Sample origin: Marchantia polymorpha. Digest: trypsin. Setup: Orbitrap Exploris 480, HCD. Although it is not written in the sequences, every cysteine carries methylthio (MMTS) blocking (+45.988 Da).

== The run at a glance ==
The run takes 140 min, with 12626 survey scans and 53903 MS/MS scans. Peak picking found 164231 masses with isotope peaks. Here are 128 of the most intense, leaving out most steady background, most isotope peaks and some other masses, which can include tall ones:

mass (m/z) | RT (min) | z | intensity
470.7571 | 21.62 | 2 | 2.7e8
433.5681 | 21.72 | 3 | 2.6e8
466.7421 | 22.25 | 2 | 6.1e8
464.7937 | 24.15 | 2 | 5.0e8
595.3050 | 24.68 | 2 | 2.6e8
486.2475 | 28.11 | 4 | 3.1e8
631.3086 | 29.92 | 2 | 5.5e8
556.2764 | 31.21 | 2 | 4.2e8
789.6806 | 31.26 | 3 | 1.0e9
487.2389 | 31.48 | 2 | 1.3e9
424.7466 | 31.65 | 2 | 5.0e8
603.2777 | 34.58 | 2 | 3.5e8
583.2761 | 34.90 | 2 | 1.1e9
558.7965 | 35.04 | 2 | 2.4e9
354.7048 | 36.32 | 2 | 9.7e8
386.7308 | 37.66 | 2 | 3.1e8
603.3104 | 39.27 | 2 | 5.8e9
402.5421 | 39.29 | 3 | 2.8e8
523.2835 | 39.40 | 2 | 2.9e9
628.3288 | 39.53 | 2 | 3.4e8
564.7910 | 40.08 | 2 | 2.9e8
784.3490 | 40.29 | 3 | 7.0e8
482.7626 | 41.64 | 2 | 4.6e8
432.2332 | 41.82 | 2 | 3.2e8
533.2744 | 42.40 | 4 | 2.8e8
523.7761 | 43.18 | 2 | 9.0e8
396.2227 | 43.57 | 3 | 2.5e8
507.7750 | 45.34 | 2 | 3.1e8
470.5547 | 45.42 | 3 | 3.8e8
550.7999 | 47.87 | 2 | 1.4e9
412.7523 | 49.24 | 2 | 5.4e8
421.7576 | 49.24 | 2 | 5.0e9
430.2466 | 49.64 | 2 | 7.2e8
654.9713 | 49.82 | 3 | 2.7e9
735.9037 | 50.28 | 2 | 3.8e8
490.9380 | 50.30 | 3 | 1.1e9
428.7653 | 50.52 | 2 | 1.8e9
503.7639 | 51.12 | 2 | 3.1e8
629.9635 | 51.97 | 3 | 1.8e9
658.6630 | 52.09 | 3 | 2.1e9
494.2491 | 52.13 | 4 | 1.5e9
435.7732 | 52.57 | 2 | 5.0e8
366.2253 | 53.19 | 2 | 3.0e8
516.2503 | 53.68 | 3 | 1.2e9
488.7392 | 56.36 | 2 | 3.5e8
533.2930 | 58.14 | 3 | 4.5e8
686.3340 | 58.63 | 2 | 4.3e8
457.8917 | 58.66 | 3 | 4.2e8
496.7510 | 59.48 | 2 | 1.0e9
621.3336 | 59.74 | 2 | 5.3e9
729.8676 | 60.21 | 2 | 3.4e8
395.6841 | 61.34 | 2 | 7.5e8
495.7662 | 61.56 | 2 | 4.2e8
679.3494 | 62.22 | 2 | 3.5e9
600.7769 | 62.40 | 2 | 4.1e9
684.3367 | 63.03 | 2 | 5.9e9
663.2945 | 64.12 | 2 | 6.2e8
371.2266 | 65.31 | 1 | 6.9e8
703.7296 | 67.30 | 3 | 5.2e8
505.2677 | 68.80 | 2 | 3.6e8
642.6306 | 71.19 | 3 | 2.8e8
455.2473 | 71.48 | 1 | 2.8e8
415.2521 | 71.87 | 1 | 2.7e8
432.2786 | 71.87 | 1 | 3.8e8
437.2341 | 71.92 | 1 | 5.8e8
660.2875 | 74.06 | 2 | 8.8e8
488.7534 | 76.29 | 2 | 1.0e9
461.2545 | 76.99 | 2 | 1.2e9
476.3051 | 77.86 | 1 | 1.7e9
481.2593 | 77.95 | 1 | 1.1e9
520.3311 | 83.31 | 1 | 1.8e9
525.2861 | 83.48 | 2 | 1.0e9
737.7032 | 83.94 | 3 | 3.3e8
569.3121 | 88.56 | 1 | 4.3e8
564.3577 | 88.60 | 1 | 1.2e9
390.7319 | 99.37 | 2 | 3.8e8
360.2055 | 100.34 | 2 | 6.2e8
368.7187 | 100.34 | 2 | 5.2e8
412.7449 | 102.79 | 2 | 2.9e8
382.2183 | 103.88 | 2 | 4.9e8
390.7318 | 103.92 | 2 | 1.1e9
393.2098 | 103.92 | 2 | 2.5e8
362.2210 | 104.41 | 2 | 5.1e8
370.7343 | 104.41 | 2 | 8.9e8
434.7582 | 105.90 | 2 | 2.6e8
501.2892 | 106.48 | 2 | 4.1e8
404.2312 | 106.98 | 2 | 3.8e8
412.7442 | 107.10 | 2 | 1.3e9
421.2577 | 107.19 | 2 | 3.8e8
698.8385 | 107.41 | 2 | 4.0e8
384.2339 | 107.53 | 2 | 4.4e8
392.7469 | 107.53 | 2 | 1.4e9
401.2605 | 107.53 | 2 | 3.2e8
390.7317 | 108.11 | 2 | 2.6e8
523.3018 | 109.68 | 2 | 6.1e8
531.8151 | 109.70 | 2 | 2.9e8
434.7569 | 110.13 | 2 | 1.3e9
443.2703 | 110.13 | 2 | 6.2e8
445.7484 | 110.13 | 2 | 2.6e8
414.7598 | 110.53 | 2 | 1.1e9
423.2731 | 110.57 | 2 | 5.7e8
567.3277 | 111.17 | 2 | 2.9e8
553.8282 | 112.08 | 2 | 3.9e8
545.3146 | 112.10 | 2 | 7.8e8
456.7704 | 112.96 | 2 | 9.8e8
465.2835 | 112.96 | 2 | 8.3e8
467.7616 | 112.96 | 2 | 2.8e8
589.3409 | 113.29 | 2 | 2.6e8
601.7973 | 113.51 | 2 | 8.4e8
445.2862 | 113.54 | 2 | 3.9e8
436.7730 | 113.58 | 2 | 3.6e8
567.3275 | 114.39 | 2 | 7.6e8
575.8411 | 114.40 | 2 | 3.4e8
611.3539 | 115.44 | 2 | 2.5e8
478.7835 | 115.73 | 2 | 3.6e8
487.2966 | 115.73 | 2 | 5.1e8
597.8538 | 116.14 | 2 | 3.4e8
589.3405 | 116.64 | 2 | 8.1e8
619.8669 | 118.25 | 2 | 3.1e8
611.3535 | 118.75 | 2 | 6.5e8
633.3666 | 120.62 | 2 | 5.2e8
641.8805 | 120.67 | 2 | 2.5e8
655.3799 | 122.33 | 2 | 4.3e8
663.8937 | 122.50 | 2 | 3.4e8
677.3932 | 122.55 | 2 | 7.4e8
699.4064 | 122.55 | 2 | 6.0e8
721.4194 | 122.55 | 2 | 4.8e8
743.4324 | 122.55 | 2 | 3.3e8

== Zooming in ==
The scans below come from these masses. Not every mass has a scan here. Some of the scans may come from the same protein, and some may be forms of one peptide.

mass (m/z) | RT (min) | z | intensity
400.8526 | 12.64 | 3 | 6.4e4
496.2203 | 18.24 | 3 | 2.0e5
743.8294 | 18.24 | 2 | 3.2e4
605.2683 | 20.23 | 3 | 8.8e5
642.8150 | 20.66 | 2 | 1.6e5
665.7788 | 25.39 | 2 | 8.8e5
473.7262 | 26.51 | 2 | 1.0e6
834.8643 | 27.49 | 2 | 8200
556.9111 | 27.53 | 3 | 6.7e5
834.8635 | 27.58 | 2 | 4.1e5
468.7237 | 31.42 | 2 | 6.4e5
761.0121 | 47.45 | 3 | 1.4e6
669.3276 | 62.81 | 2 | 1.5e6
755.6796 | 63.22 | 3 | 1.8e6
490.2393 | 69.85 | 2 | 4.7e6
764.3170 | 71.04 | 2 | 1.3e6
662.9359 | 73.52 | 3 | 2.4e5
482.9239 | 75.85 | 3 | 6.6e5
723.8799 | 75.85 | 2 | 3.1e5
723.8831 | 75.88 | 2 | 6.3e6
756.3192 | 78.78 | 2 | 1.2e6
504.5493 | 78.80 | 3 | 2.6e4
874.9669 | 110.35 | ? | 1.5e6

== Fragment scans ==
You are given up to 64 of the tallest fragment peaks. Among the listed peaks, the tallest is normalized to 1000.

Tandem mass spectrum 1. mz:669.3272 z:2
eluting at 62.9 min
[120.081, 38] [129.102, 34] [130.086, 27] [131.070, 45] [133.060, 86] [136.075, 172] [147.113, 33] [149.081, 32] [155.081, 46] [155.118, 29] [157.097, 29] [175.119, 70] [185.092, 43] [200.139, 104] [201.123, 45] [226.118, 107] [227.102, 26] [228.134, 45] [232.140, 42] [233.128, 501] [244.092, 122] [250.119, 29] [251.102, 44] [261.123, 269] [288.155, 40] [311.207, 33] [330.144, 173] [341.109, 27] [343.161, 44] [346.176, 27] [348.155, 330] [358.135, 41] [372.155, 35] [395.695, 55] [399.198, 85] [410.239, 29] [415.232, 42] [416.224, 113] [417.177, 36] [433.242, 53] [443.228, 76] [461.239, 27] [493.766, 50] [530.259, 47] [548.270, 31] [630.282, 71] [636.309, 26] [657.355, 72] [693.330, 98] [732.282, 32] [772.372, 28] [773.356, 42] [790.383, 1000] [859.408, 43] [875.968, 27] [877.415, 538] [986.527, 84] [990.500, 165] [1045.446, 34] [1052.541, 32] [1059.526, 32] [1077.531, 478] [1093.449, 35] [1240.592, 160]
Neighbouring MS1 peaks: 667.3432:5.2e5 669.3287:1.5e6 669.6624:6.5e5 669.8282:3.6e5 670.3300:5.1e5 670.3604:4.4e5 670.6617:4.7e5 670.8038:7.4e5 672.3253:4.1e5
Leading candidate: PYSLSPGGYPGSR
Conf.: high, 99%
Peak labels:
[120.081, 38][unassigned] [129.102, 34][unassigned] [130.086, 27][unassigned] [131.070, 45][unassigned] [133.060, 86][unassigned] [136.075, 172][imm. Y] [147.113, 33][unassigned] [149.081, 32][unassigned] [155.081, 46][internal-PG] [155.118, 29][unassigned] [157.097, 29][internal-SP-CO] [175.119, 70][y1] [185.092, 43][internal-SP] [200.139, 104][unassigned] [201.123, 45][internal-SL] [226.118, 107][unassigned] [227.102, 26][unassigned] [228.134, 45][unassigned] [232.140, 42][unassigned] [233.128, 501][a2] [244.092, 122][unassigned] [250.119, 29][unassigned] [251.102, 44][internal-YS] [261.123, 269][b2] [288.155, 40][internal-SLS] [311.207, 33][unassigned] [330.144, 173][b3-H2O] [341.109, 27][unassigned] [343.161, 44][unassigned] [346.176, 27][unassigned] [348.155, 330][b3] [358.135, 41][unassigned] [372.155, 35][unassigned] [395.695, 55][y8++] [399.198, 85][y4-NH3] [410.239, 29][unassigned] [415.232, 42][unassigned] [416.224, 113][y4] [417.177, 36][unassigned] [433.242, 53][a4] [443.228, 76][b4-H2O] [461.239, 27][b4] [493.766, 50][unassigned] [530.259, 47][b5-H2O] [548.270, 31][b5] [630.282, 71][unassigned] [636.309, 26][y6] [657.355, 72][unassigned] [693.330, 98][y7] [732.282, 32][unassigned] [772.372, 28][y8-H2O] [773.356, 42][y8-NH3] [790.383, 1000][y8] [859.408, 43][y9-H2O] [875.968, 27][unassigned] [877.415, 538][y9] [986.527, 84][unassigned] [990.500, 165][y10] [1045.446, 34][unassigned] [1052.541, 32][unassigned] [1059.526, 32][y11-H2O] [1077.531, 478][y11] [1093.449, 35][unassigned] [1240.592, 160][y12]

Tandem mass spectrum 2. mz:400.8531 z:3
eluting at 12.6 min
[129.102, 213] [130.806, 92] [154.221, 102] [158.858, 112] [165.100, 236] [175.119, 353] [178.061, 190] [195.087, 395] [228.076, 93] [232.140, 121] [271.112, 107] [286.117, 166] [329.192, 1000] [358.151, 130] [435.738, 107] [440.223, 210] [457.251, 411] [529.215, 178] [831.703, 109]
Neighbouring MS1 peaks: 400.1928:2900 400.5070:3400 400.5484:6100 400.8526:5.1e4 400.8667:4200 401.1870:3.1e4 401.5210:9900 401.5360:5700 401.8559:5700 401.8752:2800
Leading candidate: GHYGNSQQPGR
Conf.: high, 99%
Peak labels:
[129.102, 213][unassigned] [130.806, 92][unassigned] [154.221, 102][unassigned] [158.858, 112][unassigned] [165.100, 236][y3++] [175.119, 353][y1] [178.061, 190][unassigned] [195.087, 395][b2] [228.076, 93][unassigned] [232.140, 121][y2] [271.112, 107][unassigned] [286.117, 166][unassigned] [329.192, 1000][y3] [358.151, 130][b3] [435.738, 107][unassigned] [440.223, 210][y4-NH3] [457.251, 411][y4] [529.215, 178][b5] [831.703, 109][unassigned]

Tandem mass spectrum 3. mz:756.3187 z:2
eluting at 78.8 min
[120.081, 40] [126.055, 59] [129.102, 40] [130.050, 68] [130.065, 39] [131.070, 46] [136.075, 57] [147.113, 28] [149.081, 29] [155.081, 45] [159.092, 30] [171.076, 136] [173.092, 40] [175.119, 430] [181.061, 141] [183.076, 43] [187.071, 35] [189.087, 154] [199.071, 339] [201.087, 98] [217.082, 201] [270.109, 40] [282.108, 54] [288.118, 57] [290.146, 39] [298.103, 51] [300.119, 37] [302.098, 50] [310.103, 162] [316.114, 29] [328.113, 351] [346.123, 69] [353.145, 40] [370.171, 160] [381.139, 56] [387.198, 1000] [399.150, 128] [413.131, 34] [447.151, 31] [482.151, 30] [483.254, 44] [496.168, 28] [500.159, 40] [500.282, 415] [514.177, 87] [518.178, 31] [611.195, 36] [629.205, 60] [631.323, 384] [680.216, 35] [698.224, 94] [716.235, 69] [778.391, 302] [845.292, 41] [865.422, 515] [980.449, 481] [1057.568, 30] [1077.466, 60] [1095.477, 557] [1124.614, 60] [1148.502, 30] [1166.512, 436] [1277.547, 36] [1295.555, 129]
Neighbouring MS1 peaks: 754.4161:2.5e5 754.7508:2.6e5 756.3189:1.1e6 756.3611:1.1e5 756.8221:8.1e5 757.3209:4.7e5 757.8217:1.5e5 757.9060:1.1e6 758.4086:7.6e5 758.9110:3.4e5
Leading candidate: ESEADDSFMLPDR
Conf.: high, 99%
Peak labels:
[120.081, 40][imm. F] [126.055, 59][unassigned] [129.102, 40][unassigned] [130.050, 68][unassigned] [130.065, 39][unassigned] [131.070, 46][unassigned] [136.075, 57][unassigned] [147.113, 28][unassigned] [149.081, 29][unassigned] [155.081, 45][unassigned] [159.092, 30][unassigned] [171.076, 136][unassigned] [173.092, 40][internal-EA-CO] [175.119, 430][y1] [181.061, 141][unassigned] [183.076, 43][internal-EA-H2O] [187.071, 35][internal-AD] [189.087, 154][a2] [199.071, 339][b2-H2O] [201.087, 98][internal-EA] [217.082, 201][b2] [270.109, 40][internal-SEA-H2O] [282.108, 54][unassigned] [288.118, 57][internal-SEA] [290.146, 39][y2] [298.103, 51][internal-EAD-H2O] [300.119, 37][unassigned] [302.098, 50][internal-ADD] [310.103, 162][unassigned] [316.114, 29][internal-EAD] [328.113, 351][b3-H2O] [346.123, 69][b3] [353.145, 40][unassigned] [370.171, 160][y3-NH3] [381.139, 56][unassigned] [387.198, 1000][y3] [399.150, 128][b4-H2O] [413.131, 34][unassigned] [447.151, 31][unassigned] [482.151, 30][unassigned] [483.254, 44][y4-NH3] [496.168, 28][unassigned] [500.159, 40][unassigned] [500.282, 415][y4] [514.177, 87][b5-H2O] [518.178, 31][unassigned] [611.195, 36][unassigned] [629.205, 60][b6-H2O] [631.323, 384][y5] [680.216, 35][unassigned] [698.224, 94][unassigned] [716.235, 69][b7-H2O] [778.391, 302][y6] [845.292, 41][unassigned] [865.422, 515][y7] [980.449, 481][y8] [1057.568, 30][unassigned] [1077.466, 60][y9-H2O] [1095.477, 557][y9] [1124.614, 60][unassigned] [1148.502, 30][y10-H2O] [1166.512, 436][y10] [1277.547, 36][y11-H2O] [1295.555, 129][y11]

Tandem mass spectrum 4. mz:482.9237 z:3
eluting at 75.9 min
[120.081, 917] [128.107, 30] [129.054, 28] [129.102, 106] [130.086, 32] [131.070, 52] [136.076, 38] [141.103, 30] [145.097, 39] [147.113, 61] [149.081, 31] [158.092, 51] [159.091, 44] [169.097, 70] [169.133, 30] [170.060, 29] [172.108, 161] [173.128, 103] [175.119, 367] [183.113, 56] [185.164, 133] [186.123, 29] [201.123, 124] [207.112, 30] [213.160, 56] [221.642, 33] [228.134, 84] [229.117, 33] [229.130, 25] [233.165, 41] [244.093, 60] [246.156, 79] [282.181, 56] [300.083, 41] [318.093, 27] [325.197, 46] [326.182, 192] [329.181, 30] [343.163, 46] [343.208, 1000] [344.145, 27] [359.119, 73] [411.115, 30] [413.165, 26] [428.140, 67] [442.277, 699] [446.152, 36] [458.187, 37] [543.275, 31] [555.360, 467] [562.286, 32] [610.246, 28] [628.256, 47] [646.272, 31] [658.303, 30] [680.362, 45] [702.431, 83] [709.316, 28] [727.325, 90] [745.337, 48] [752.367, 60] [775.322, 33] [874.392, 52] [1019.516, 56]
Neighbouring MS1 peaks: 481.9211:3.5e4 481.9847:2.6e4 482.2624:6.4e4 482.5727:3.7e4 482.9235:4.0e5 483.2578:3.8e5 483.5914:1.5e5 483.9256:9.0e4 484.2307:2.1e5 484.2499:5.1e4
Leading candidate: VTVQDDSFIVPAR
Conf.: high, 99%
Peak labels:
[120.081, 917][imm. F] [128.107, 30][unassigned] [129.054, 28][unassigned] [129.102, 106][unassigned] [130.086, 32][unassigned] [131.070, 52][unassigned] [136.076, 38][unassigned] [141.103, 30][internal-PA-CO] [145.097, 39][unassigned] [147.113, 61][unassigned] [149.081, 31][unassigned] [158.092, 51][y1-NH3] [159.091, 44][unassigned] [169.097, 70][internal-PA] [169.133, 30][unassigned] [170.060, 29][unassigned] [172.108, 161][y3++] [173.128, 103][a2] [175.119, 367][y1] [183.113, 56][b2-H2O] [185.164, 133][internal-IV-CO] [186.123, 29][unassigned] [201.123, 124][b2] [207.112, 30][unassigned] [213.160, 56][internal-IV] [221.642, 33][y4++] [228.134, 84][internal-VQ] [229.117, 33][unassigned] [229.130, 25][y2-NH3] [233.165, 41][unassigned] [244.093, 60][internal-QD] [246.156, 79][y2] [282.181, 56][b3-H2O] [300.083, 41][internal-DDS-H2O] [318.093, 27][internal-DDS] [325.197, 46][y3-H2O] [326.182, 192][y3-NH3] [329.181, 30][internal-TVQ] [343.163, 46][internal-VQD] [343.208, 1000][y3] [344.145, 27][unassigned] [359.119, 73][internal-QDD] [411.115, 30][unassigned] [413.165, 26][unassigned] [428.140, 67][unassigned] [442.277, 699][y4] [446.152, 36][internal-QDDS] [458.187, 37][internal-VQDD] [543.275, 31][b5] [555.360, 467][y5] [562.286, 32][unassigned] [610.246, 28][unassigned] [628.256, 47][unassigned] [646.272, 31][unassigned] [658.303, 30][b6] [680.362, 45][unassigned] [702.431, 83][y6] [709.316, 28][unassigned] [727.325, 90][b7-H2O] [745.337, 48][b7] [752.367, 60][unassigned] [775.322, 33][unassigned] [874.392, 52][b8-H2O] [1019.516, 56][y9]

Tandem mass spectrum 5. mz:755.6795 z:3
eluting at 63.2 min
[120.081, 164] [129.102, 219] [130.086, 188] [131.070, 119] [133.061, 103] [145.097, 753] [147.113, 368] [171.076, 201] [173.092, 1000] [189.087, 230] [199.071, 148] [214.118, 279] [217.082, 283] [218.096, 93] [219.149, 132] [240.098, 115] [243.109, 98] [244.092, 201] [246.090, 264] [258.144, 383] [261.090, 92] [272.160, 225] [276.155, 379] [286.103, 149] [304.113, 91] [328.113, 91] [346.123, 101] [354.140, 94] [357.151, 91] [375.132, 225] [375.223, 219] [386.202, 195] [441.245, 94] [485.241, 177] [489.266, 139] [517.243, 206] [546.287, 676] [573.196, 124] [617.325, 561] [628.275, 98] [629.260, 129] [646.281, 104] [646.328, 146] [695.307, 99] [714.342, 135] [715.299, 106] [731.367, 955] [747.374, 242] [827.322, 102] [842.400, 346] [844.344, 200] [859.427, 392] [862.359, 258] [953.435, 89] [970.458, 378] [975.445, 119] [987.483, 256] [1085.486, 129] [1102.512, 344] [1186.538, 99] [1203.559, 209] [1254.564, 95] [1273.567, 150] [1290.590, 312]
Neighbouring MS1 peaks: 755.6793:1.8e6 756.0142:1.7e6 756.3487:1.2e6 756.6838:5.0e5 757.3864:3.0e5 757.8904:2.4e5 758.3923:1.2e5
Leading candidate: TAVNMESEISTDQQNAGNVEK
Conf.: high, 99%
Peak labels:
[120.081, 164][unassigned] [129.102, 219][y1-H2O] [130.086, 188][y1-NH3] [131.070, 119][unassigned] [133.061, 103][unassigned] [145.097, 753][a2] [147.113, 368][y1] [171.076, 201][internal-ST-H2O] [173.092, 1000][b2] [189.087, 230][internal-ST] [199.071, 148][internal-ES-H2O] [214.118, 279][internal-VN] [217.082, 283][internal-ES] [218.096, 93][internal-NM-CO] [219.149, 132][unassigned] [240.098, 115][unassigned] [243.109, 98][internal-QN] [244.092, 201][internal-DQ] [246.090, 264][internal-NM] [258.144, 383][y2-H2O] [261.090, 92][internal-ME] [272.160, 225][b3] [276.155, 379][y2] [286.103, 149][internal-STD-H2O] [304.113, 91][internal-STD] [328.113, 91][internal-ESE-H2O] [346.123, 101][internal-ESE] [354.140, 94][unassigned] [357.151, 91][internal-NAGN] [375.132, 225][internal-NME] [375.223, 219][y3] [386.202, 195][b4] [441.245, 94][unassigned] [485.241, 177][y9-H2O++] [489.266, 139][y4] [517.243, 206][b5] [546.287, 676][y5] [573.196, 124][unassigned] [617.325, 561][y6] [628.275, 98][b6-H2O] [629.260, 129][b6-NH3] [646.281, 104][b6] [646.328, 146][unassigned] [695.307, 99][unassigned] [714.342, 135][y7-NH3] [715.299, 106][unassigned] [731.367, 955][y7] [747.374, 242][unassigned] [827.322, 102][unassigned] [842.400, 346][y8-NH3] [844.344, 200][b8-H2O] [859.427, 392][y8] [862.359, 258][b8] [953.435, 89][unassigned] [970.458, 378][y9-NH3] [975.445, 119][b9] [987.483, 256][y9] [1085.486, 129][y10-NH3] [1102.512, 344][y10] [1186.538, 99][y11-NH3] [1203.559, 209][y11] [1254.564, 95][unassigned] [1273.567, 150][y12-NH3] [1290.590, 312][y12]

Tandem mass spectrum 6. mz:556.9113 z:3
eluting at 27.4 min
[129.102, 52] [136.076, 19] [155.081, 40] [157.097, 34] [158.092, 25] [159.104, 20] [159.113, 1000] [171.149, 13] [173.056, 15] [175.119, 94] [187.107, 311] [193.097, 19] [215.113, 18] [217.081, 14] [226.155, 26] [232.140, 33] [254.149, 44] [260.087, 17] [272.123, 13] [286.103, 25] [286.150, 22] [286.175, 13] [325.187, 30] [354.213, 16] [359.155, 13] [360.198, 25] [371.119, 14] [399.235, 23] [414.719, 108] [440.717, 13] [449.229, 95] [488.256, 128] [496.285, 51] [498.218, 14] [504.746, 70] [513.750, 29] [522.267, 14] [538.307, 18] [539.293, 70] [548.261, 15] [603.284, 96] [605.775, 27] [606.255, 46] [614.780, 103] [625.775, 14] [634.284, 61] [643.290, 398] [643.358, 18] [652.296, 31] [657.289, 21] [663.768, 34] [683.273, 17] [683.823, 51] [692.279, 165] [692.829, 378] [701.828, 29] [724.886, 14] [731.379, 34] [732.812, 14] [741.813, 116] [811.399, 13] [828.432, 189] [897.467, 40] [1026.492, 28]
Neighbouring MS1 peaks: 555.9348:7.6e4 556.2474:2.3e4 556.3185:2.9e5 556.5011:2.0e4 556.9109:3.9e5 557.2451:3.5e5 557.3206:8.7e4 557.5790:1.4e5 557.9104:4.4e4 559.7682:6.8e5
Leading candidate: SVVGDSES(ph)PKDQQGR
Conf.: high, 99%
Peak labels:
[129.102, 52][internal-VG-CO] [136.076, 19][unassigned] [155.081, 40][unassigned] [157.097, 34][internal-VG] [158.092, 25][y1-NH3] [159.104, 20][unassigned] [159.113, 1000][a2] [171.149, 13][unassigned] [173.056, 15][internal-GD] [175.119, 94][y1] [187.107, 311][b2] [193.097, 19][unassigned] [215.113, 18][y2-NH3] [217.081, 14][internal-SE] [226.155, 26][internal-PK] [232.140, 33][y2] [254.149, 44][unassigned] [260.087, 17][internal-GDS] [272.123, 13][internal-VGD] [286.103, 25][unassigned] [286.150, 22][unassigned] [286.175, 13][b3] [325.187, 30][b4-H2O] [354.213, 16][unassigned] [359.155, 13][internal-VGDS] [360.198, 25][y3] [371.119, 14][unassigned] [399.235, 23][unassigned] [414.719, 108][y7++] [440.717, 13][unassigned] [449.229, 95][y8-H3PO4++] [488.256, 128][y4] [496.285, 51][unassigned] [498.218, 14][y8++] [504.746, 70][unassigned] [513.750, 29][y9-H3PO4++] [522.267, 14][unassigned] [538.307, 18][unassigned] [539.293, 70][unassigned] [548.261, 15][unassigned] [603.284, 96][y5] [605.775, 27][unassigned] [606.255, 46][y10++] [614.780, 103][y11-H3PO4++] [625.775, 14][unassigned] [634.284, 61][unassigned] [643.290, 398][y12-H3PO4++] [643.358, 18][unassigned] [652.296, 31][unassigned] [657.289, 21][unassigned] [663.768, 34][y11++] [683.273, 17][y12-H2O++] [683.823, 51][unassigned] [692.279, 165][y12++] [692.829, 378][y13-H3PO4++] [701.828, 29][unassigned] [724.886, 14][unassigned] [731.379, 34][y6] [732.812, 14][y13-H2O++] [741.813, 116][y13++] [811.399, 13][y7-NH3] [828.432, 189][y7] [897.467, 40][unassigned] [1026.492, 28][y9-H3PO4]

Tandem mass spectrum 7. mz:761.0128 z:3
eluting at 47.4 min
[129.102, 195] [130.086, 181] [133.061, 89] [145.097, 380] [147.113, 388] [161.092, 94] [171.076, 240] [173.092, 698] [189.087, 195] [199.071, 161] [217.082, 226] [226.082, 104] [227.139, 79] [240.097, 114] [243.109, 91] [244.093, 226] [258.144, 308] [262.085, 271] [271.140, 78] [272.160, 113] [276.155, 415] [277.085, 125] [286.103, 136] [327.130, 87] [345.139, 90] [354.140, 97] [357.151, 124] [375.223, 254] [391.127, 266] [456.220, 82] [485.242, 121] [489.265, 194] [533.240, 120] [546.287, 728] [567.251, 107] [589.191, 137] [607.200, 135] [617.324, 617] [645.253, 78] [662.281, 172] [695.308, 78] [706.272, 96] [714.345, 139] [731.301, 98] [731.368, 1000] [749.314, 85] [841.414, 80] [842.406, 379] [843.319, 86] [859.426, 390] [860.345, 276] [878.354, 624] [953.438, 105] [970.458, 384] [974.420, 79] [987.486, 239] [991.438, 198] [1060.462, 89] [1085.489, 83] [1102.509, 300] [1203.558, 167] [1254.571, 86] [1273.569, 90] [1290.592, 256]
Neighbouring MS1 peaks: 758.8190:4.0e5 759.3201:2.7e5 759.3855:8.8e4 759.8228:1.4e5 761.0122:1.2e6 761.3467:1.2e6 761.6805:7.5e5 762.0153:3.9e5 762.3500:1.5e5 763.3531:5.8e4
Compared with scan 5, the neutral mass is about 16.00 Da heavier. Recurring here: scan 5's y5, y6, y7, y8, y9, y10, y11 and y12. Shifted by that mass: that scan's b5 to 533.24, b6 to 662.28, b8 to 878.35, b9 to 991.44.
Leading candidate: TAVNM(ox)ESEISTDQQNAGNVEK
Conf.: high, 99%
Peak labels:
[129.102, 195][y1-H2O] [130.086, 181][y1-NH3] [133.061, 89][unassigned] [145.097, 380][a2] [147.113, 388][y1] [161.092, 94][internal-ST-CO] [171.076, 240][internal-ST-H2O] [173.092, 698][b2] [189.087, 195][internal-ST] [199.071, 161][internal-ES-H2O] [217.082, 226][internal-ES] [226.082, 104][unassigned] [227.139, 79][unassigned] [240.097, 114][unassigned] [243.109, 91][internal-QN] [244.093, 226][internal-DQ] [258.144, 308][y2-H2O] [262.085, 271][internal-NM(ox)] [271.140, 78][internal-GNV] [272.160, 113][b3] [276.155, 415][y2] [277.085, 125][internal-M(ox)E] [286.103, 136][unassigned] [327.130, 87][internal-TDQ-H2O] [345.139, 90][internal-TDQ] [354.140, 97][unassigned] [357.151, 124][internal-NAGN] [375.223, 254][y3] [391.127, 266][internal-NM(ox)E] [456.220, 82][unassigned] [485.242, 121][y9-H2O++] [489.265, 194][y4] [533.240, 120][b5] [546.287, 728][y5] [567.251, 107][unassigned] [589.191, 137][unassigned] [607.200, 135][unassigned] [617.324, 617][y6] [645.253, 78][b6-NH3] [662.281, 172][b6] [695.308, 78][unassigned] [706.272, 96][unassigned] [714.345, 139][y7-NH3] [731.301, 98][b7-H2O] [731.368, 1000][y7] [749.314, 85][b7] [841.414, 80][y8-H2O] [842.406, 379][y8-NH3] [843.319, 86][unassigned] [859.426, 390][y8] [860.345, 276][b8-H2O] [878.354, 624][b8] [953.438, 105][unassigned] [970.458, 384][y9-NH3] [974.420, 79][b9-NH3] [987.486, 239][y9] [991.438, 198][b9] [1060.462, 89][b10-H2O] [1085.489, 83][y10-NH3] [1102.509, 300][y10] [1203.558, 167][y11] [1254.571, 86][unassigned] [1273.569, 90][y12-NH3] [1290.592, 256][y12]

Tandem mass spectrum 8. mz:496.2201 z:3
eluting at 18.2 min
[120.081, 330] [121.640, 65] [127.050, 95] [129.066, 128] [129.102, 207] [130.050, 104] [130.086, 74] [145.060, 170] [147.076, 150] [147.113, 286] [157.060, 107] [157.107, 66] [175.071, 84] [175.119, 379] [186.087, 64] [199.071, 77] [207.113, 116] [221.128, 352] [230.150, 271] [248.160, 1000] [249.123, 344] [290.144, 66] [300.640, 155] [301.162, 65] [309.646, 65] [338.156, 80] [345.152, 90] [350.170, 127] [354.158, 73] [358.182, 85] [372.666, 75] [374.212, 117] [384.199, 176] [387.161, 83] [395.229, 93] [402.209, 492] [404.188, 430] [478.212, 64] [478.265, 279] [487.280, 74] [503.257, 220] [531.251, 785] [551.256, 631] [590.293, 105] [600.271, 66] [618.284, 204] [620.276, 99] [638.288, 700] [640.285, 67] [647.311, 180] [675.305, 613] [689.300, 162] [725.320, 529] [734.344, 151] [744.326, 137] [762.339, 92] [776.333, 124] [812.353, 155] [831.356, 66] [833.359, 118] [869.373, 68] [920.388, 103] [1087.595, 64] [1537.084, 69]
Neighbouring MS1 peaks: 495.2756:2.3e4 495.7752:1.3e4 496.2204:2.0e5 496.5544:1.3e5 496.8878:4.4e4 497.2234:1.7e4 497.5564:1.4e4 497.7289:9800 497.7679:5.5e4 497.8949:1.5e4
Leading candidate: RGSTESGSSSFNDR
Conf.: high, 99%
Peak labels:
[120.081, 330][imm. F] [121.640, 65][unassigned] [127.050, 95][internal-GS-H2O] [129.066, 128][unassigned] [129.102, 207][unassigned] [130.050, 104][unassigned] [130.086, 74][unassigned] [145.060, 170][internal-GS] [147.076, 150][internal-SS-CO] [147.113, 286][unassigned] [157.060, 107][internal-SS-H2O] [157.107, 66][y1-H2O] [175.071, 84][internal-SS] [175.119, 379][y1] [186.087, 64][unassigned] [199.071, 77][unassigned] [207.113, 116][unassigned] [221.128, 352][unassigned] [230.150, 271][unassigned] [248.160, 1000][unassigned] [249.123, 344][unassigned] [290.144, 66][y2] [300.640, 155][b6-H2O++] [301.162, 65][b3] [309.646, 65][b6++] [338.156, 80][b7++] [345.152, 90][unassigned] [350.170, 127][unassigned] [354.158, 73][y6-H2O++] [358.182, 85][unassigned] [372.666, 75][b8-H2O++] [374.212, 117][a4] [384.199, 176][b4-H2O] [387.161, 83][y3-NH3] [395.229, 93][unassigned] [402.209, 492][b4] [404.188, 430][y3] [478.212, 64][unassigned] [478.265, 279][unassigned] [487.280, 74][unassigned] [503.257, 220][a5] [531.251, 785][b5] [551.256, 631][y4] [590.293, 105][unassigned] [600.271, 66][b6-H2O] [618.284, 204][b6] [620.276, 99][y5-H2O] [638.288, 700][y5] [640.285, 67][unassigned] [647.311, 180][a7] [675.305, 613][b7] [689.300, 162][unassigned] [725.320, 529][y6] [734.344, 151][a8] [744.326, 137][b8-H2O] [762.339, 92][b8] [776.333, 124][unassigned] [812.353, 155][y7] [831.356, 66][b9-H2O] [833.359, 118][unassigned] [869.373, 68][y8] [920.388, 103][unassigned] [1087.595, 64][unassigned] [1537.084, 69][unassigned]

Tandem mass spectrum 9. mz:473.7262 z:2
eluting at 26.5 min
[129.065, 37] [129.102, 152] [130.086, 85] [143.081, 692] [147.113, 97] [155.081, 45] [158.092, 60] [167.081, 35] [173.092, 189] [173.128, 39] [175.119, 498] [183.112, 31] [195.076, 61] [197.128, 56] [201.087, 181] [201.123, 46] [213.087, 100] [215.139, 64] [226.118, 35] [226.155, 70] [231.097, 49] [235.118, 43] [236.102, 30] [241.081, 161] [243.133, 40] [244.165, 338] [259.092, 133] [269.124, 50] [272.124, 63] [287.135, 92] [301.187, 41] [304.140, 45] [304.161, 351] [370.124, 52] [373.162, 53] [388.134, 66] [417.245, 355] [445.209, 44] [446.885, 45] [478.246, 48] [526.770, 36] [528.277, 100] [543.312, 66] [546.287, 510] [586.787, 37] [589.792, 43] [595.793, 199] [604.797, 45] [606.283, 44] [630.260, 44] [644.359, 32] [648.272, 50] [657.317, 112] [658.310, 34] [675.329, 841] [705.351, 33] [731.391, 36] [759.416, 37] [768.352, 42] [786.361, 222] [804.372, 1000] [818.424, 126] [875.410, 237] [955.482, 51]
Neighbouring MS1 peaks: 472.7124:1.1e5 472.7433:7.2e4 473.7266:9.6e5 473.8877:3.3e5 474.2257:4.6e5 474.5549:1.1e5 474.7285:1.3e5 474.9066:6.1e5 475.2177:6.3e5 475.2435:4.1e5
Leading candidate: AAEEEIER
Conf.: high, 99%
Peak labels:
[129.065, 37][unassigned] [129.102, 152][unassigned] [130.086, 85][unassigned] [143.081, 692][b2] [147.113, 97][unassigned] [155.081, 45][unassigned] [158.092, 60][y1-NH3] [167.081, 35][unassigned] [173.092, 189][internal-AE-CO] [173.128, 39][unassigned] [175.119, 498][y1] [183.112, 31][unassigned] [195.076, 61][unassigned] [197.128, 56][unassigned] [201.087, 181][internal-AE] [201.123, 46][unassigned] [213.087, 100][unassigned] [215.139, 64][internal-EI-CO] [226.118, 35][unassigned] [226.155, 70][unassigned] [231.097, 49][internal-EE-CO] [235.118, 43][unassigned] [236.102, 30][unassigned] [241.081, 161][internal-EE-H2O] [243.133, 40][internal-EI] [244.165, 338][unassigned] [259.092, 133][internal-EE] [269.124, 50][unassigned] [272.124, 63][b3] [287.135, 92][y2-NH3] [301.187, 41][unassigned] [304.140, 45][unassigned] [304.161, 351][y2] [370.124, 52][internal-EEE-H2O] [373.162, 53][unassigned] [388.134, 66][internal-EEE] [417.245, 355][y3] [445.209, 44][unassigned] [446.885, 45][unassigned] [478.246, 48][unassigned] [526.770, 36][unassigned] [528.277, 100][y4-H2O] [543.312, 66][unassigned] [546.287, 510][y4] [586.787, 37][unassigned] [589.792, 43][unassigned] [595.793, 199][unassigned] [604.797, 45][unassigned] [606.283, 44][unassigned] [630.260, 44][unassigned] [644.359, 32][unassigned] [648.272, 50][unassigned] [657.317, 112][y5-H2O] [658.310, 34][unassigned] [675.329, 841][y5] [705.351, 33][unassigned] [731.391, 36][unassigned] [759.416, 37][unassigned] [768.352, 42][unassigned] [786.361, 222][y6-H2O] [804.372, 1000][y6] [818.424, 126][unassigned] [875.410, 237][y7] [955.482, 51][unassigned]

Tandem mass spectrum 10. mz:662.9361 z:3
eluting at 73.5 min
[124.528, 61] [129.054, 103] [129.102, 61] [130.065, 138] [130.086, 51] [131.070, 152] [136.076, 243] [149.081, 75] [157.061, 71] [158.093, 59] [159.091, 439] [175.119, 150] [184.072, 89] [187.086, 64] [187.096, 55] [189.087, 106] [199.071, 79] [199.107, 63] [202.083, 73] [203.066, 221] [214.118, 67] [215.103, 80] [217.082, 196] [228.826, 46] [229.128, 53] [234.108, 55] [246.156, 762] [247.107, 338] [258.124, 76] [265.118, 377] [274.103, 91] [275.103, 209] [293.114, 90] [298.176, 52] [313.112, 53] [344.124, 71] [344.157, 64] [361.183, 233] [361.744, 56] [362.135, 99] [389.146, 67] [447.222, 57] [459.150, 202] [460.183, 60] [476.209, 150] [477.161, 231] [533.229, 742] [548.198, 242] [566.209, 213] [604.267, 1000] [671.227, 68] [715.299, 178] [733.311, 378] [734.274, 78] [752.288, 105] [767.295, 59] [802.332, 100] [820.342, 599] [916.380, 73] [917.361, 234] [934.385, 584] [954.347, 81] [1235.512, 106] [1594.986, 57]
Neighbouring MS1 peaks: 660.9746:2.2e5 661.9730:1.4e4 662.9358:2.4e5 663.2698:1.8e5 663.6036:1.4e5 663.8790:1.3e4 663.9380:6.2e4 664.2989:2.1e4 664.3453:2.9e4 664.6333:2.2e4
Leading candidate: EYSDAWSDVNSEAGDDAR
Conf.: high, 99%
Peak labels:
[124.528, 61][unassigned] [129.054, 103][unassigned] [129.102, 61][unassigned] [130.065, 138][unassigned] [130.086, 51][unassigned] [131.070, 152][unassigned] [136.076, 243][imm. Y] [149.081, 75][unassigned] [157.061, 71][unassigned] [158.093, 59][y1-NH3] [159.091, 439][imm. W] [175.119, 150][y1] [184.072, 89][internal-NS-H2O] [187.086, 64][unassigned] [187.096, 55][unassigned] [189.087, 106][internal-SE-CO] [199.071, 79][internal-SE-H2O] [199.107, 63][unassigned] [202.083, 73][internal-NS] [203.066, 221][internal-SD] [214.118, 67][internal-VN] [215.103, 80][internal-DV] [217.082, 196][internal-SE] [228.826, 46][unassigned] [229.128, 53][y2-NH3] [234.108, 55][unassigned] [246.156, 762][y2] [247.107, 338][unassigned] [258.124, 76][internal-AW] [265.118, 377][a2] [274.103, 91][internal-SDA] [275.103, 209][b2-H2O] [293.114, 90][b2] [298.176, 52][unassigned] [313.112, 53][unassigned] [344.124, 71][unassigned] [344.157, 64][y3-NH3] [361.183, 233][y3] [361.744, 56][unassigned] [362.135, 99][b3-H2O] [389.146, 67][internal-WSD] [447.222, 57][unassigned] [459.150, 202][unassigned] [460.183, 60][internal-SDAW] [476.209, 150][y4] [477.161, 231][b4-H2O] [533.229, 742][y5] [548.198, 242][b5-H2O] [566.209, 213][b5] [604.267, 1000][y6] [671.227, 68][unassigned] [715.299, 178][y7-H2O] [733.311, 378][y7] [734.274, 78][b6-H2O] [752.288, 105][b6] [767.295, 59][unassigned] [802.332, 100][y8-H2O] [820.342, 599][y8] [916.380, 73][y9-H2O] [917.361, 234][y9-NH3] [934.385, 584][y9] [954.347, 81][b8] [1235.512, 106][y12] [1594.986, 57][unassigned]

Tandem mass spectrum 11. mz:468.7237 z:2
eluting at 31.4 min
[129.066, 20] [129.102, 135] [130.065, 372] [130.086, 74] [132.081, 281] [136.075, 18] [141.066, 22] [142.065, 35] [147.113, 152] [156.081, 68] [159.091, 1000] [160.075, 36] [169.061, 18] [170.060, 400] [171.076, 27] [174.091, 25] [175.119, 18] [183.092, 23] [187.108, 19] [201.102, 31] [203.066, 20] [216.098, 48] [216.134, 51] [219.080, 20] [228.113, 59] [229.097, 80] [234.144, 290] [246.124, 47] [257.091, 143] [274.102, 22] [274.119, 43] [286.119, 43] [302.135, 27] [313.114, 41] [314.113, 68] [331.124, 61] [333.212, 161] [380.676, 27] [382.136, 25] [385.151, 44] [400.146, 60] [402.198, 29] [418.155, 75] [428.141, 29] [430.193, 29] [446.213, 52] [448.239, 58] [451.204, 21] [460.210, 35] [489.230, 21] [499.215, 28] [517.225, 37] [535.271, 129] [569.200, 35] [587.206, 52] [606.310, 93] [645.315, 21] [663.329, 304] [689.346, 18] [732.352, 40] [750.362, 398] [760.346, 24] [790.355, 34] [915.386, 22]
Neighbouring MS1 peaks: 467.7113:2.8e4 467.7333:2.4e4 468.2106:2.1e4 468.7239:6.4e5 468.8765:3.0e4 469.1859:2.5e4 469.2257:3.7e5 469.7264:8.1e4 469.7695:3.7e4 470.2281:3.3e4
Leading candidate: WSGASDVSK
Conf.: high, 99%
Peak labels:
[129.066, 20][internal-GA] [129.102, 135][y1-H2O] [130.065, 372][unassigned] [130.086, 74][y1-NH3] [132.081, 281][unassigned] [136.075, 18][unassigned] [141.066, 22][unassigned] [142.065, 35][unassigned] [147.113, 152][y1] [156.081, 68][unassigned] [159.091, 1000][imm. W] [160.075, 36][unassigned] [169.061, 18][unassigned] [170.060, 400][unassigned] [171.076, 27][unassigned] [174.091, 25][unassigned] [175.119, 18][unassigned] [183.092, 23][unassigned] [187.108, 19][internal-VS] [201.102, 31][unassigned] [203.066, 20][internal-SD] [216.098, 48][internal-SGA] [216.134, 51][y2-H2O] [219.080, 20][unassigned] [228.113, 59][unassigned] [229.097, 80][unassigned] [234.144, 290][y2] [246.124, 47][a2] [257.091, 143][unassigned] [274.102, 22][internal-ASD] [274.119, 43][b2] [286.119, 43][unassigned] [302.135, 27][internal-SDV] [313.114, 41][unassigned] [314.113, 68][unassigned] [331.124, 61][internal-GASD] [333.212, 161][y3] [380.676, 27][unassigned] [382.136, 25][unassigned] [385.151, 44][unassigned] [400.146, 60][unassigned] [402.198, 29][unassigned] [418.155, 75][unassigned] [428.141, 29][unassigned] [430.193, 29][unassigned] [446.213, 52][unassigned] [448.239, 58][y4] [451.204, 21][unassigned] [460.210, 35][p-NH3++] [489.230, 21][unassigned] [499.215, 28][unassigned] [517.225, 37][unassigned] [535.271, 129][y5] [569.200, 35][unassigned] [587.206, 52][unassigned] [606.310, 93][y6] [645.315, 21][y7-H2O] [663.329, 304][y7] [689.346, 18][unassigned] [732.352, 40][y8-H2O] [750.362, 398][y8] [760.346, 24][unassigned] [790.355, 34][unassigned] [915.386, 22][unassigned]

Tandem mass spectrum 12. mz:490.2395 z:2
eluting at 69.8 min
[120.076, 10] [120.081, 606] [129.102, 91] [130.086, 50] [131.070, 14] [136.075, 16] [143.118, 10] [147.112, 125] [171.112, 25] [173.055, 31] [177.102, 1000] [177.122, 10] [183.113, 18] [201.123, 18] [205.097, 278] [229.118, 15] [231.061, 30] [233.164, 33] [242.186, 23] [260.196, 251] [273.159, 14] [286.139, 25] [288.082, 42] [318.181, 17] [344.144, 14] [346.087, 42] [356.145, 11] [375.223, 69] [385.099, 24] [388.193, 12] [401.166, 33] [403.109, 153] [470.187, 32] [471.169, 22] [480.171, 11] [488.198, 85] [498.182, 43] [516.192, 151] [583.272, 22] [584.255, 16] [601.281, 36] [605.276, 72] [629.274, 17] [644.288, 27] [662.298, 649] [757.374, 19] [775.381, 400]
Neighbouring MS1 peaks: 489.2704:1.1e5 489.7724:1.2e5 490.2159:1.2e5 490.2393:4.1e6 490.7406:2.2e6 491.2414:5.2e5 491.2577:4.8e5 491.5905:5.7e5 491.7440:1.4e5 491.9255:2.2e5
Leading candidate: GFLGDDDLK
Conf.: high, 99%
Peak labels:
[120.076, 10][unassigned] [120.081, 606][imm. F] [129.102, 91][y1-H2O] [130.086, 50][y1-NH3] [131.070, 14][unassigned] [136.075, 16][unassigned] [143.118, 10][internal-LG-CO] [147.112, 125][y1] [171.112, 25][internal-LG] [173.055, 31][internal-GD] [177.102, 1000][a2] [177.122, 10][unassigned] [183.113, 18][unassigned] [201.123, 18][internal-DL-CO] [205.097, 278][b2] [229.118, 15][internal-DL] [231.061, 30][internal-DD] [233.164, 33][unassigned] [242.186, 23][y2-H2O] [260.196, 251][y2] [273.159, 14][unassigned] [286.139, 25][internal-LGD] [288.082, 42][internal-GDD] [318.181, 17][b3] [344.144, 14][internal-DDL] [346.087, 42][internal-DDD] [356.145, 11][unassigned] [375.223, 69][y3] [385.099, 24][unassigned] [388.193, 12][y7++] [401.166, 33][internal-LGDD] [403.109, 153][internal-GDDD] [470.187, 32][unassigned] [471.169, 22][unassigned] [480.171, 11][unassigned] [488.198, 85][unassigned] [498.182, 43][unassigned] [516.192, 151][unassigned] [583.272, 22][unassigned] [584.255, 16][unassigned] [601.281, 36][unassigned] [605.276, 72][y5] [629.274, 17][unassigned] [644.288, 27][y6-H2O] [662.298, 649][y6] [757.374, 19][y7-H2O] [775.381, 400][y7]

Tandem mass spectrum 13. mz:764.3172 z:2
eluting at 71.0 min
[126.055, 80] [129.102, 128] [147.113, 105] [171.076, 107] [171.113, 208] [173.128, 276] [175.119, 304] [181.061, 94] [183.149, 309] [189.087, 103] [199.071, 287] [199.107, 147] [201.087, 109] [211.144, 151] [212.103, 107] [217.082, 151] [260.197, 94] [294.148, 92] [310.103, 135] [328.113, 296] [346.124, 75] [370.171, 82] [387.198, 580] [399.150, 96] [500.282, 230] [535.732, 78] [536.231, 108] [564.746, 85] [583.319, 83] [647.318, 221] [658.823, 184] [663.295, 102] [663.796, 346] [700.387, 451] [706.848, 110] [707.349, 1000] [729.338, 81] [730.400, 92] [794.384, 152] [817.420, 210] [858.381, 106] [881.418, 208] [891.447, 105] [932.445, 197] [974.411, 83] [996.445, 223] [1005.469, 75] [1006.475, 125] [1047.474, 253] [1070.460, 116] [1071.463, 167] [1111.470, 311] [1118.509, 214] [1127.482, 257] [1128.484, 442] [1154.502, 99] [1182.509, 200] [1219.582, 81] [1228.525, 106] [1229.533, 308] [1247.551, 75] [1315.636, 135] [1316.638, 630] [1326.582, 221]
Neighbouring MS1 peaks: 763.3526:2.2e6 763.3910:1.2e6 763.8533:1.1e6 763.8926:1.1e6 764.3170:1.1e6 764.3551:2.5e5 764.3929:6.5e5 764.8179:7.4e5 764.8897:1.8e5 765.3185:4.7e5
Relative to scan 3, the neutral mass is about 16.00 Da heavier. The peaks in common include that scan's b2, b3, y1, y3 and y4. Shifted by that mass: scan 3's y5 to 647.32, y6 to 794.38, y7 to 881.42, y8 to 996.45, y9 to 1111.47.
Leading candidate: ESEADDSFM(ox)LPDR
Conf.: high, 99%
Peak labels:
[126.055, 80][unassigned] [129.102, 128][unassigned] [147.113, 105][unassigned] [171.076, 107][unassigned] [171.113, 208][unassigned] [173.128, 276][unassigned] [175.119, 304][y1] [181.061, 94][unassigned] [183.149, 309][unassigned] [189.087, 103][a2] [199.071, 287][b2-H2O] [199.107, 147][unassigned] [201.087, 109][unassigned] [211.144, 151][unassigned] [212.103, 107][unassigned] [217.082, 151][b2] [260.197, 94][unassigned] [294.148, 92][unassigned] [310.103, 135][unassigned] [328.113, 296][b3-H2O] [346.124, 75][b3] [370.171, 82][y3-NH3] [387.198, 580][y3] [399.150, 96][b4-H2O] [500.282, 230][y4] [535.732, 78][unassigned] [536.231, 108][unassigned] [564.746, 85][unassigned] [583.319, 83][y5-CH4SO] [647.318, 221][y5] [658.823, 184][unassigned] [663.295, 102][unassigned] [663.796, 346][unassigned] [700.387, 451][unassigned] [706.848, 110][unassigned] [707.349, 1000][unassigned] [729.338, 81][unassigned] [730.400, 92][unassigned] [794.384, 152][y6] [817.420, 210][y7-CH4SO] [858.381, 106][unassigned] [881.418, 208][y7] [891.447, 105][unassigned] [932.445, 197][y8-CH4SO] [974.411, 83][unassigned] [996.445, 223][y8] [1005.469, 75][unassigned] [1006.475, 125][unassigned] [1047.474, 253][y9-CH4SO] [1070.460, 116][unassigned] [1071.463, 167][unassigned] [1111.470, 311][y9] [1118.509, 214][y10-CH4SO] [1127.482, 257][unassigned] [1128.484, 442][unassigned] [1154.502, 99][unassigned] [1182.509, 200][y10] [1219.582, 81][unassigned] [1228.525, 106][unassigned] [1229.533, 308][unassigned] [1247.551, 75][y11-CH4SO] [1315.636, 135][unassigned] [1316.638, 630][unassigned] [1326.582, 221][unassigned]

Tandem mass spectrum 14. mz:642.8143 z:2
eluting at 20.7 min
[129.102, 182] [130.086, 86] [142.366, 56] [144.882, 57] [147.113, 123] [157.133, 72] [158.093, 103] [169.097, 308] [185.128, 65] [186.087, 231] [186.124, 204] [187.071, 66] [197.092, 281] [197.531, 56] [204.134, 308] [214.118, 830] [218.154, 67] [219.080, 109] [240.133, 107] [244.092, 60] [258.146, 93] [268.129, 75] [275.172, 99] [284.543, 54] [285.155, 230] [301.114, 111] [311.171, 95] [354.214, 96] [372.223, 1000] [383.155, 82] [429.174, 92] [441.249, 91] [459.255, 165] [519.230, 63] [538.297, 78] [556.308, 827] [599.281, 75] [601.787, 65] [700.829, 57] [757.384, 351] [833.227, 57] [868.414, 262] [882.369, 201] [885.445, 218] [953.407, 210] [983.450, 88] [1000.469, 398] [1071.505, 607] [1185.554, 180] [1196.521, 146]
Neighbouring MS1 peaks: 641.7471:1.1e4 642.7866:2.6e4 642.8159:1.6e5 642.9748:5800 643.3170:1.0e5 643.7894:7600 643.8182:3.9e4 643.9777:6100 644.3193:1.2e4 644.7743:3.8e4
Leading candidate: VNADQNSPSPAGK
Conf.: high, 99%
Peak labels:
[129.102, 182][y1-H2O] [130.086, 86][y1-NH3] [142.366, 56][unassigned] [144.882, 57][unassigned] [147.113, 123][y1] [157.133, 72][unassigned] [158.093, 103][internal-NA-CO] [169.097, 308][internal-PA] [185.128, 65][unassigned] [186.087, 231][internal-NA] [186.124, 204][a2] [187.071, 66][internal-AD] [197.092, 281][b2-NH3] [197.531, 56][unassigned] [204.134, 308][y2] [214.118, 830][b2] [218.154, 67][unassigned] [219.080, 109][unassigned] [240.133, 107][unassigned] [244.092, 60][internal-DQ] [258.146, 93][y3-NH3] [268.129, 75][b3-NH3] [275.172, 99][y3] [284.543, 54][unassigned] [285.155, 230][b3] [301.114, 111][internal-NAD] [311.171, 95][unassigned] [354.214, 96][y4-H2O] [372.223, 1000][y4] [383.155, 82][b4-NH3] [429.174, 92][internal-NADQ] [441.249, 91][y5-H2O] [459.255, 165][y5] [519.230, 63][unassigned] [538.297, 78][y6-H2O] [556.308, 827][y6] [599.281, 75][unassigned] [601.787, 65][unassigned] [700.829, 57][unassigned] [757.384, 351][y8] [833.227, 57][unassigned] [868.414, 262][y9-NH3] [882.369, 201][unassigned] [885.445, 218][y9] [953.407, 210][unassigned] [983.450, 88][y10-NH3] [1000.469, 398][y10] [1071.505, 607][y11] [1185.554, 180][y12] [1196.521, 146][unassigned]

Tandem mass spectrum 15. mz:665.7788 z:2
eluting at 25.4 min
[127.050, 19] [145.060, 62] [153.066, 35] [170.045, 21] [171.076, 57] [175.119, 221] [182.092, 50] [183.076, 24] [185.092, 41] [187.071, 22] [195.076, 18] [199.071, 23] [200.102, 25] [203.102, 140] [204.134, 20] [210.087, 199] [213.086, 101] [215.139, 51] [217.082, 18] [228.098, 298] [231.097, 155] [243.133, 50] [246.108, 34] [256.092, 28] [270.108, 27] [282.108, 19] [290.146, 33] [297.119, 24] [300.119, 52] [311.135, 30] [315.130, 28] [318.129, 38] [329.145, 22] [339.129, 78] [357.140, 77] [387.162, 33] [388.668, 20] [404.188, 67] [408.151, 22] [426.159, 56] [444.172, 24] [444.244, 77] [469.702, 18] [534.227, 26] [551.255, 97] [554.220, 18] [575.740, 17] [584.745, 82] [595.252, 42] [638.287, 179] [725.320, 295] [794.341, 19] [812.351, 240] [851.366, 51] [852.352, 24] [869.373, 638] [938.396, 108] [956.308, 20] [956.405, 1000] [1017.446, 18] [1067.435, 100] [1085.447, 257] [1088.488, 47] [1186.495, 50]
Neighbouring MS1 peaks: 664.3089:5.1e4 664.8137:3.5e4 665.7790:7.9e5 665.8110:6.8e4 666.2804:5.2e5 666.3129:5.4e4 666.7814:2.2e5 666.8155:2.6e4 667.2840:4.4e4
Against scan 8, this peptide measures about 156.10 Da lighter. Shared peaks include scan 8's y1, y2, y3, y4, y5, y6, y7 and y8. Shifted by that mass: that scan's b4 to 246.11 (b3 here).
Leading candidate: GSTESGSSSFNDR
Conf.: high, 99%
Peak labels:
[127.050, 19][b2-H2O] [145.060, 62][b2] [153.066, 35][unassigned] [170.045, 21][unassigned] [171.076, 57][unassigned] [175.119, 221][y1] [182.092, 50][unassigned] [183.076, 24][unassigned] [185.092, 41][unassigned] [187.071, 22][unassigned] [195.076, 18][unassigned] [199.071, 23][internal-ES-H2O] [200.102, 25][unassigned] [203.102, 140][internal-TE-CO] [204.134, 20][unassigned] [210.087, 199][unassigned] [213.086, 101][internal-TE-H2O] [215.139, 51][unassigned] [217.082, 18][internal-ES] [228.098, 298][b3-H2O] [231.097, 155][internal-TE] [243.133, 50][unassigned] [246.108, 34][b3] [256.092, 28][unassigned] [270.108, 27][unassigned] [282.108, 19][unassigned] [290.146, 33][y2] [297.119, 24][unassigned] [300.119, 52][internal-STE-H2O] [311.135, 30][unassigned] [315.130, 28][unassigned] [318.129, 38][internal-STE] [329.145, 22][unassigned] [339.129, 78][unassigned] [357.140, 77][b4-H2O] [387.162, 33][y3-NH3] [388.668, 20][unassigned] [404.188, 67][y3] [408.151, 22][unassigned] [426.159, 56][unassigned] [444.172, 24][b5-H2O] [444.244, 77][unassigned] [469.702, 18][y9-H2O++] [534.227, 26][y4-NH3] [551.255, 97][y4] [554.220, 18][unassigned] [575.740, 17][unassigned] [584.745, 82][y11-H2O++] [595.252, 42][unassigned] [638.287, 179][y5] [725.320, 295][y6] [794.341, 19][y7-H2O] [812.351, 240][y7] [851.366, 51][y8-H2O] [852.352, 24][y8-NH3] [869.373, 638][y8] [938.396, 108][y9-H2O] [956.308, 20][unassigned] [956.405, 1000][y9] [1017.446, 18][unassigned] [1067.435, 100][y10-H2O] [1085.447, 257][y10] [1088.488, 47][unassigned] [1186.495, 50][y11]

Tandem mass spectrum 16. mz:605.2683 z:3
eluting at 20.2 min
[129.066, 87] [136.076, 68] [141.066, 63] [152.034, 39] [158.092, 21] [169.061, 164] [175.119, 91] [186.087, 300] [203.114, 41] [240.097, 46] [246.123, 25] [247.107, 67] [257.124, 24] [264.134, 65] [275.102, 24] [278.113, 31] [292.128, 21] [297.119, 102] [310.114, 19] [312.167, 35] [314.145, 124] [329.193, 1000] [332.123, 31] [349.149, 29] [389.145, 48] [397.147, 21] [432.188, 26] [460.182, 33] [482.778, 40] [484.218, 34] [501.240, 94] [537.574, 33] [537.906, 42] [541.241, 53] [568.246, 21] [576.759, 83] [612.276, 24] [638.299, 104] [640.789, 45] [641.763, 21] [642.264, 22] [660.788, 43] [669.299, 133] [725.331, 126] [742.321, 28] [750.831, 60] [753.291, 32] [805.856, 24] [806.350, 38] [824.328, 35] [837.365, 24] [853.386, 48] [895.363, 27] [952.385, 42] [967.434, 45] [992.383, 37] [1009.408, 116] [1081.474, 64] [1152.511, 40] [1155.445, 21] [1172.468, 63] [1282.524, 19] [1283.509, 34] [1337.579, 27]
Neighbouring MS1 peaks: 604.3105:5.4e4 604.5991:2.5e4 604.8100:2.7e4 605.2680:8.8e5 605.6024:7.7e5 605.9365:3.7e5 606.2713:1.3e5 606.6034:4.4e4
Leading candidate: GQQYGGAANNQSHGDPGR
Conf.: high, 99%
Peak labels:
[129.066, 87][internal-GA] [136.076, 68][imm. Y] [141.066, 63][unassigned] [152.034, 39][unassigned] [158.092, 21][a2] [169.061, 164][b2-NH3] [175.119, 91][y1] [186.087, 300][b2] [203.114, 41][unassigned] [240.097, 46][unassigned] [246.123, 25][unassigned] [247.107, 67][unassigned] [257.124, 24][internal-QQ] [264.134, 65][internal-QY-CO] [275.102, 24][unassigned] [278.113, 31][internal-YGG] [292.128, 21][internal-QY] [297.119, 102][b3-NH3] [310.114, 19][internal-HGD] [312.167, 35][y3-NH3] [314.145, 124][b3] [329.193, 1000][y3] [332.123, 31][unassigned] [349.149, 29][internal-QYG] [389.145, 48][unassigned] [397.147, 21][internal-SHGD] [432.188, 26][unassigned] [460.182, 33][b4-NH3] [482.778, 40][unassigned] [484.218, 34][y9++] [501.240, 94][y5] [537.574, 33][unassigned] [537.906, 42][unassigned] [541.241, 53][y10++] [568.246, 21][y11-NH3++] [576.759, 83][y11++] [612.276, 24][y12++] [638.299, 104][y6] [640.789, 45][y13++] [641.763, 21][unassigned] [642.264, 22][unassigned] [660.788, 43][y14-NH3++] [669.299, 133][y14++] [725.331, 126][y7] [742.321, 28][y15-NH3++] [750.831, 60][y15++] [753.291, 32][unassigned] [805.856, 24][y16-H2O++] [806.350, 38][y16-NH3++] [824.328, 35][unassigned] [837.365, 24][unassigned] [853.386, 48][y8] [895.363, 27][unassigned] [952.385, 42][unassigned] [967.434, 45][y9] [992.383, 37][unassigned] [1009.408, 116][unassigned] [1081.474, 64][y10] [1152.511, 40][y11] [1155.445, 21][unassigned] [1172.468, 63][unassigned] [1282.524, 19][unassigned] [1283.509, 34][unassigned] [1337.579, 27][unassigned]

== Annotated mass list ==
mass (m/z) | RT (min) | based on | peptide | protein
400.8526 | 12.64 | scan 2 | GHYGNSQQPGR | COP1-interacting protein 7 (A0A176VPS5)
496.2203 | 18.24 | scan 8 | RGSTESGSSSFNDR | COP1-interacting protein 7 (A0A176VPS5)
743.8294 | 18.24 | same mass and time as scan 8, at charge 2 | RGSTESGSSSFNDR | COP1-interacting protein 7 (A0A176VPS5)
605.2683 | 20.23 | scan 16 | GQQYGGAANNQSHGDPGR | COP1-interacting protein 7 (A0A176VPS5)
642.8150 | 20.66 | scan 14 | VNADQNSPSPAGK | COP1-interacting protein 7 (A0A176VPS5)
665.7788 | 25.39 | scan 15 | GSTESGSSSFNDR | COP1-interacting protein 7 (A0A176VPS5)
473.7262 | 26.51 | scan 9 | AAEEEIER | COP1-interacting protein 7 (A0A176VPS5)
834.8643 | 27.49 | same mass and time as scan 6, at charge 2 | SVVGDSES(ph)PKDQQGR | COP1-interacting protein 7 (A0A176VPS5)
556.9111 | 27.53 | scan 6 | SVVGDSES(ph)PKDQQGR | COP1-interacting protein 7 (A0A176VPS5)
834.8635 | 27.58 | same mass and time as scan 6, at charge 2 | SVVGDSES(ph)PKDQQGR | COP1-interacting protein 7 (A0A176VPS5)
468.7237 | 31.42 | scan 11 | WSGASDVSK | COP1-interacting protein 7 (A0A176VPS5)
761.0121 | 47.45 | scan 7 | TAVNM(ox)ESEISTDQQNAGNVEK | COP1-interacting protein 7 (A0A176VPS5)
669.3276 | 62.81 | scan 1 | PYSLSPGGYPGSR | COP1-interacting protein 7 (A0A176VPS5)
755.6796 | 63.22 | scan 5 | TAVNMESEISTDQQNAGNVEK | COP1-interacting protein 7 (A0A176VPS5)
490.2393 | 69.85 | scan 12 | GFLGDDDLK | COP1-interacting protein 7 (A0A176VPS5)
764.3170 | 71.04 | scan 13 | ESEADDSFM(ox)LPDR | COP1-interacting protein 7 (A0A176VPS5)
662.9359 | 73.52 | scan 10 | EYSDAWSDVNSEAGDDAR | COP1-interacting protein 7 (A0A176VPS5)
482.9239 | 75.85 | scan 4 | VTVQDDSFIVPAR | COP1-interacting protein 7 (A0A176VPS5)
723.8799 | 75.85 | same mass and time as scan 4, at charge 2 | VTVQDDSFIVPAR | COP1-interacting protein 7 (A0A176VPS5)
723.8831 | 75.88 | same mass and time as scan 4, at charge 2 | VTVQDDSFIVPAR | COP1-interacting protein 7 (A0A176VPS5)
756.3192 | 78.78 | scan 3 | ESEADDSFMLPDR | COP1-interacting protein 7 (A0A176VPS5)
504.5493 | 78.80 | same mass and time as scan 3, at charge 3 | ESEADDSFMLPDR | COP1-interacting protein 7 (A0A176VPS5)
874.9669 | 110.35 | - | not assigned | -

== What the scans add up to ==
- Scans 1, 2, 3, 4, 5, 6, 7, 8, 9, 10, 11, 12, 13, 14, 15 and 16: 14 peptides of COP1-interacting protein 7 (AXG93_3544s1010, A0A176VPS5). These scans cover residues 97-104, 325-342, 359-367, 422-434, 503-513, 580-597, 690-702, 826-839, 843-851, 1005-1017, 1049-1061, 1073-1093 and 1146-1160 of its 1965 residues.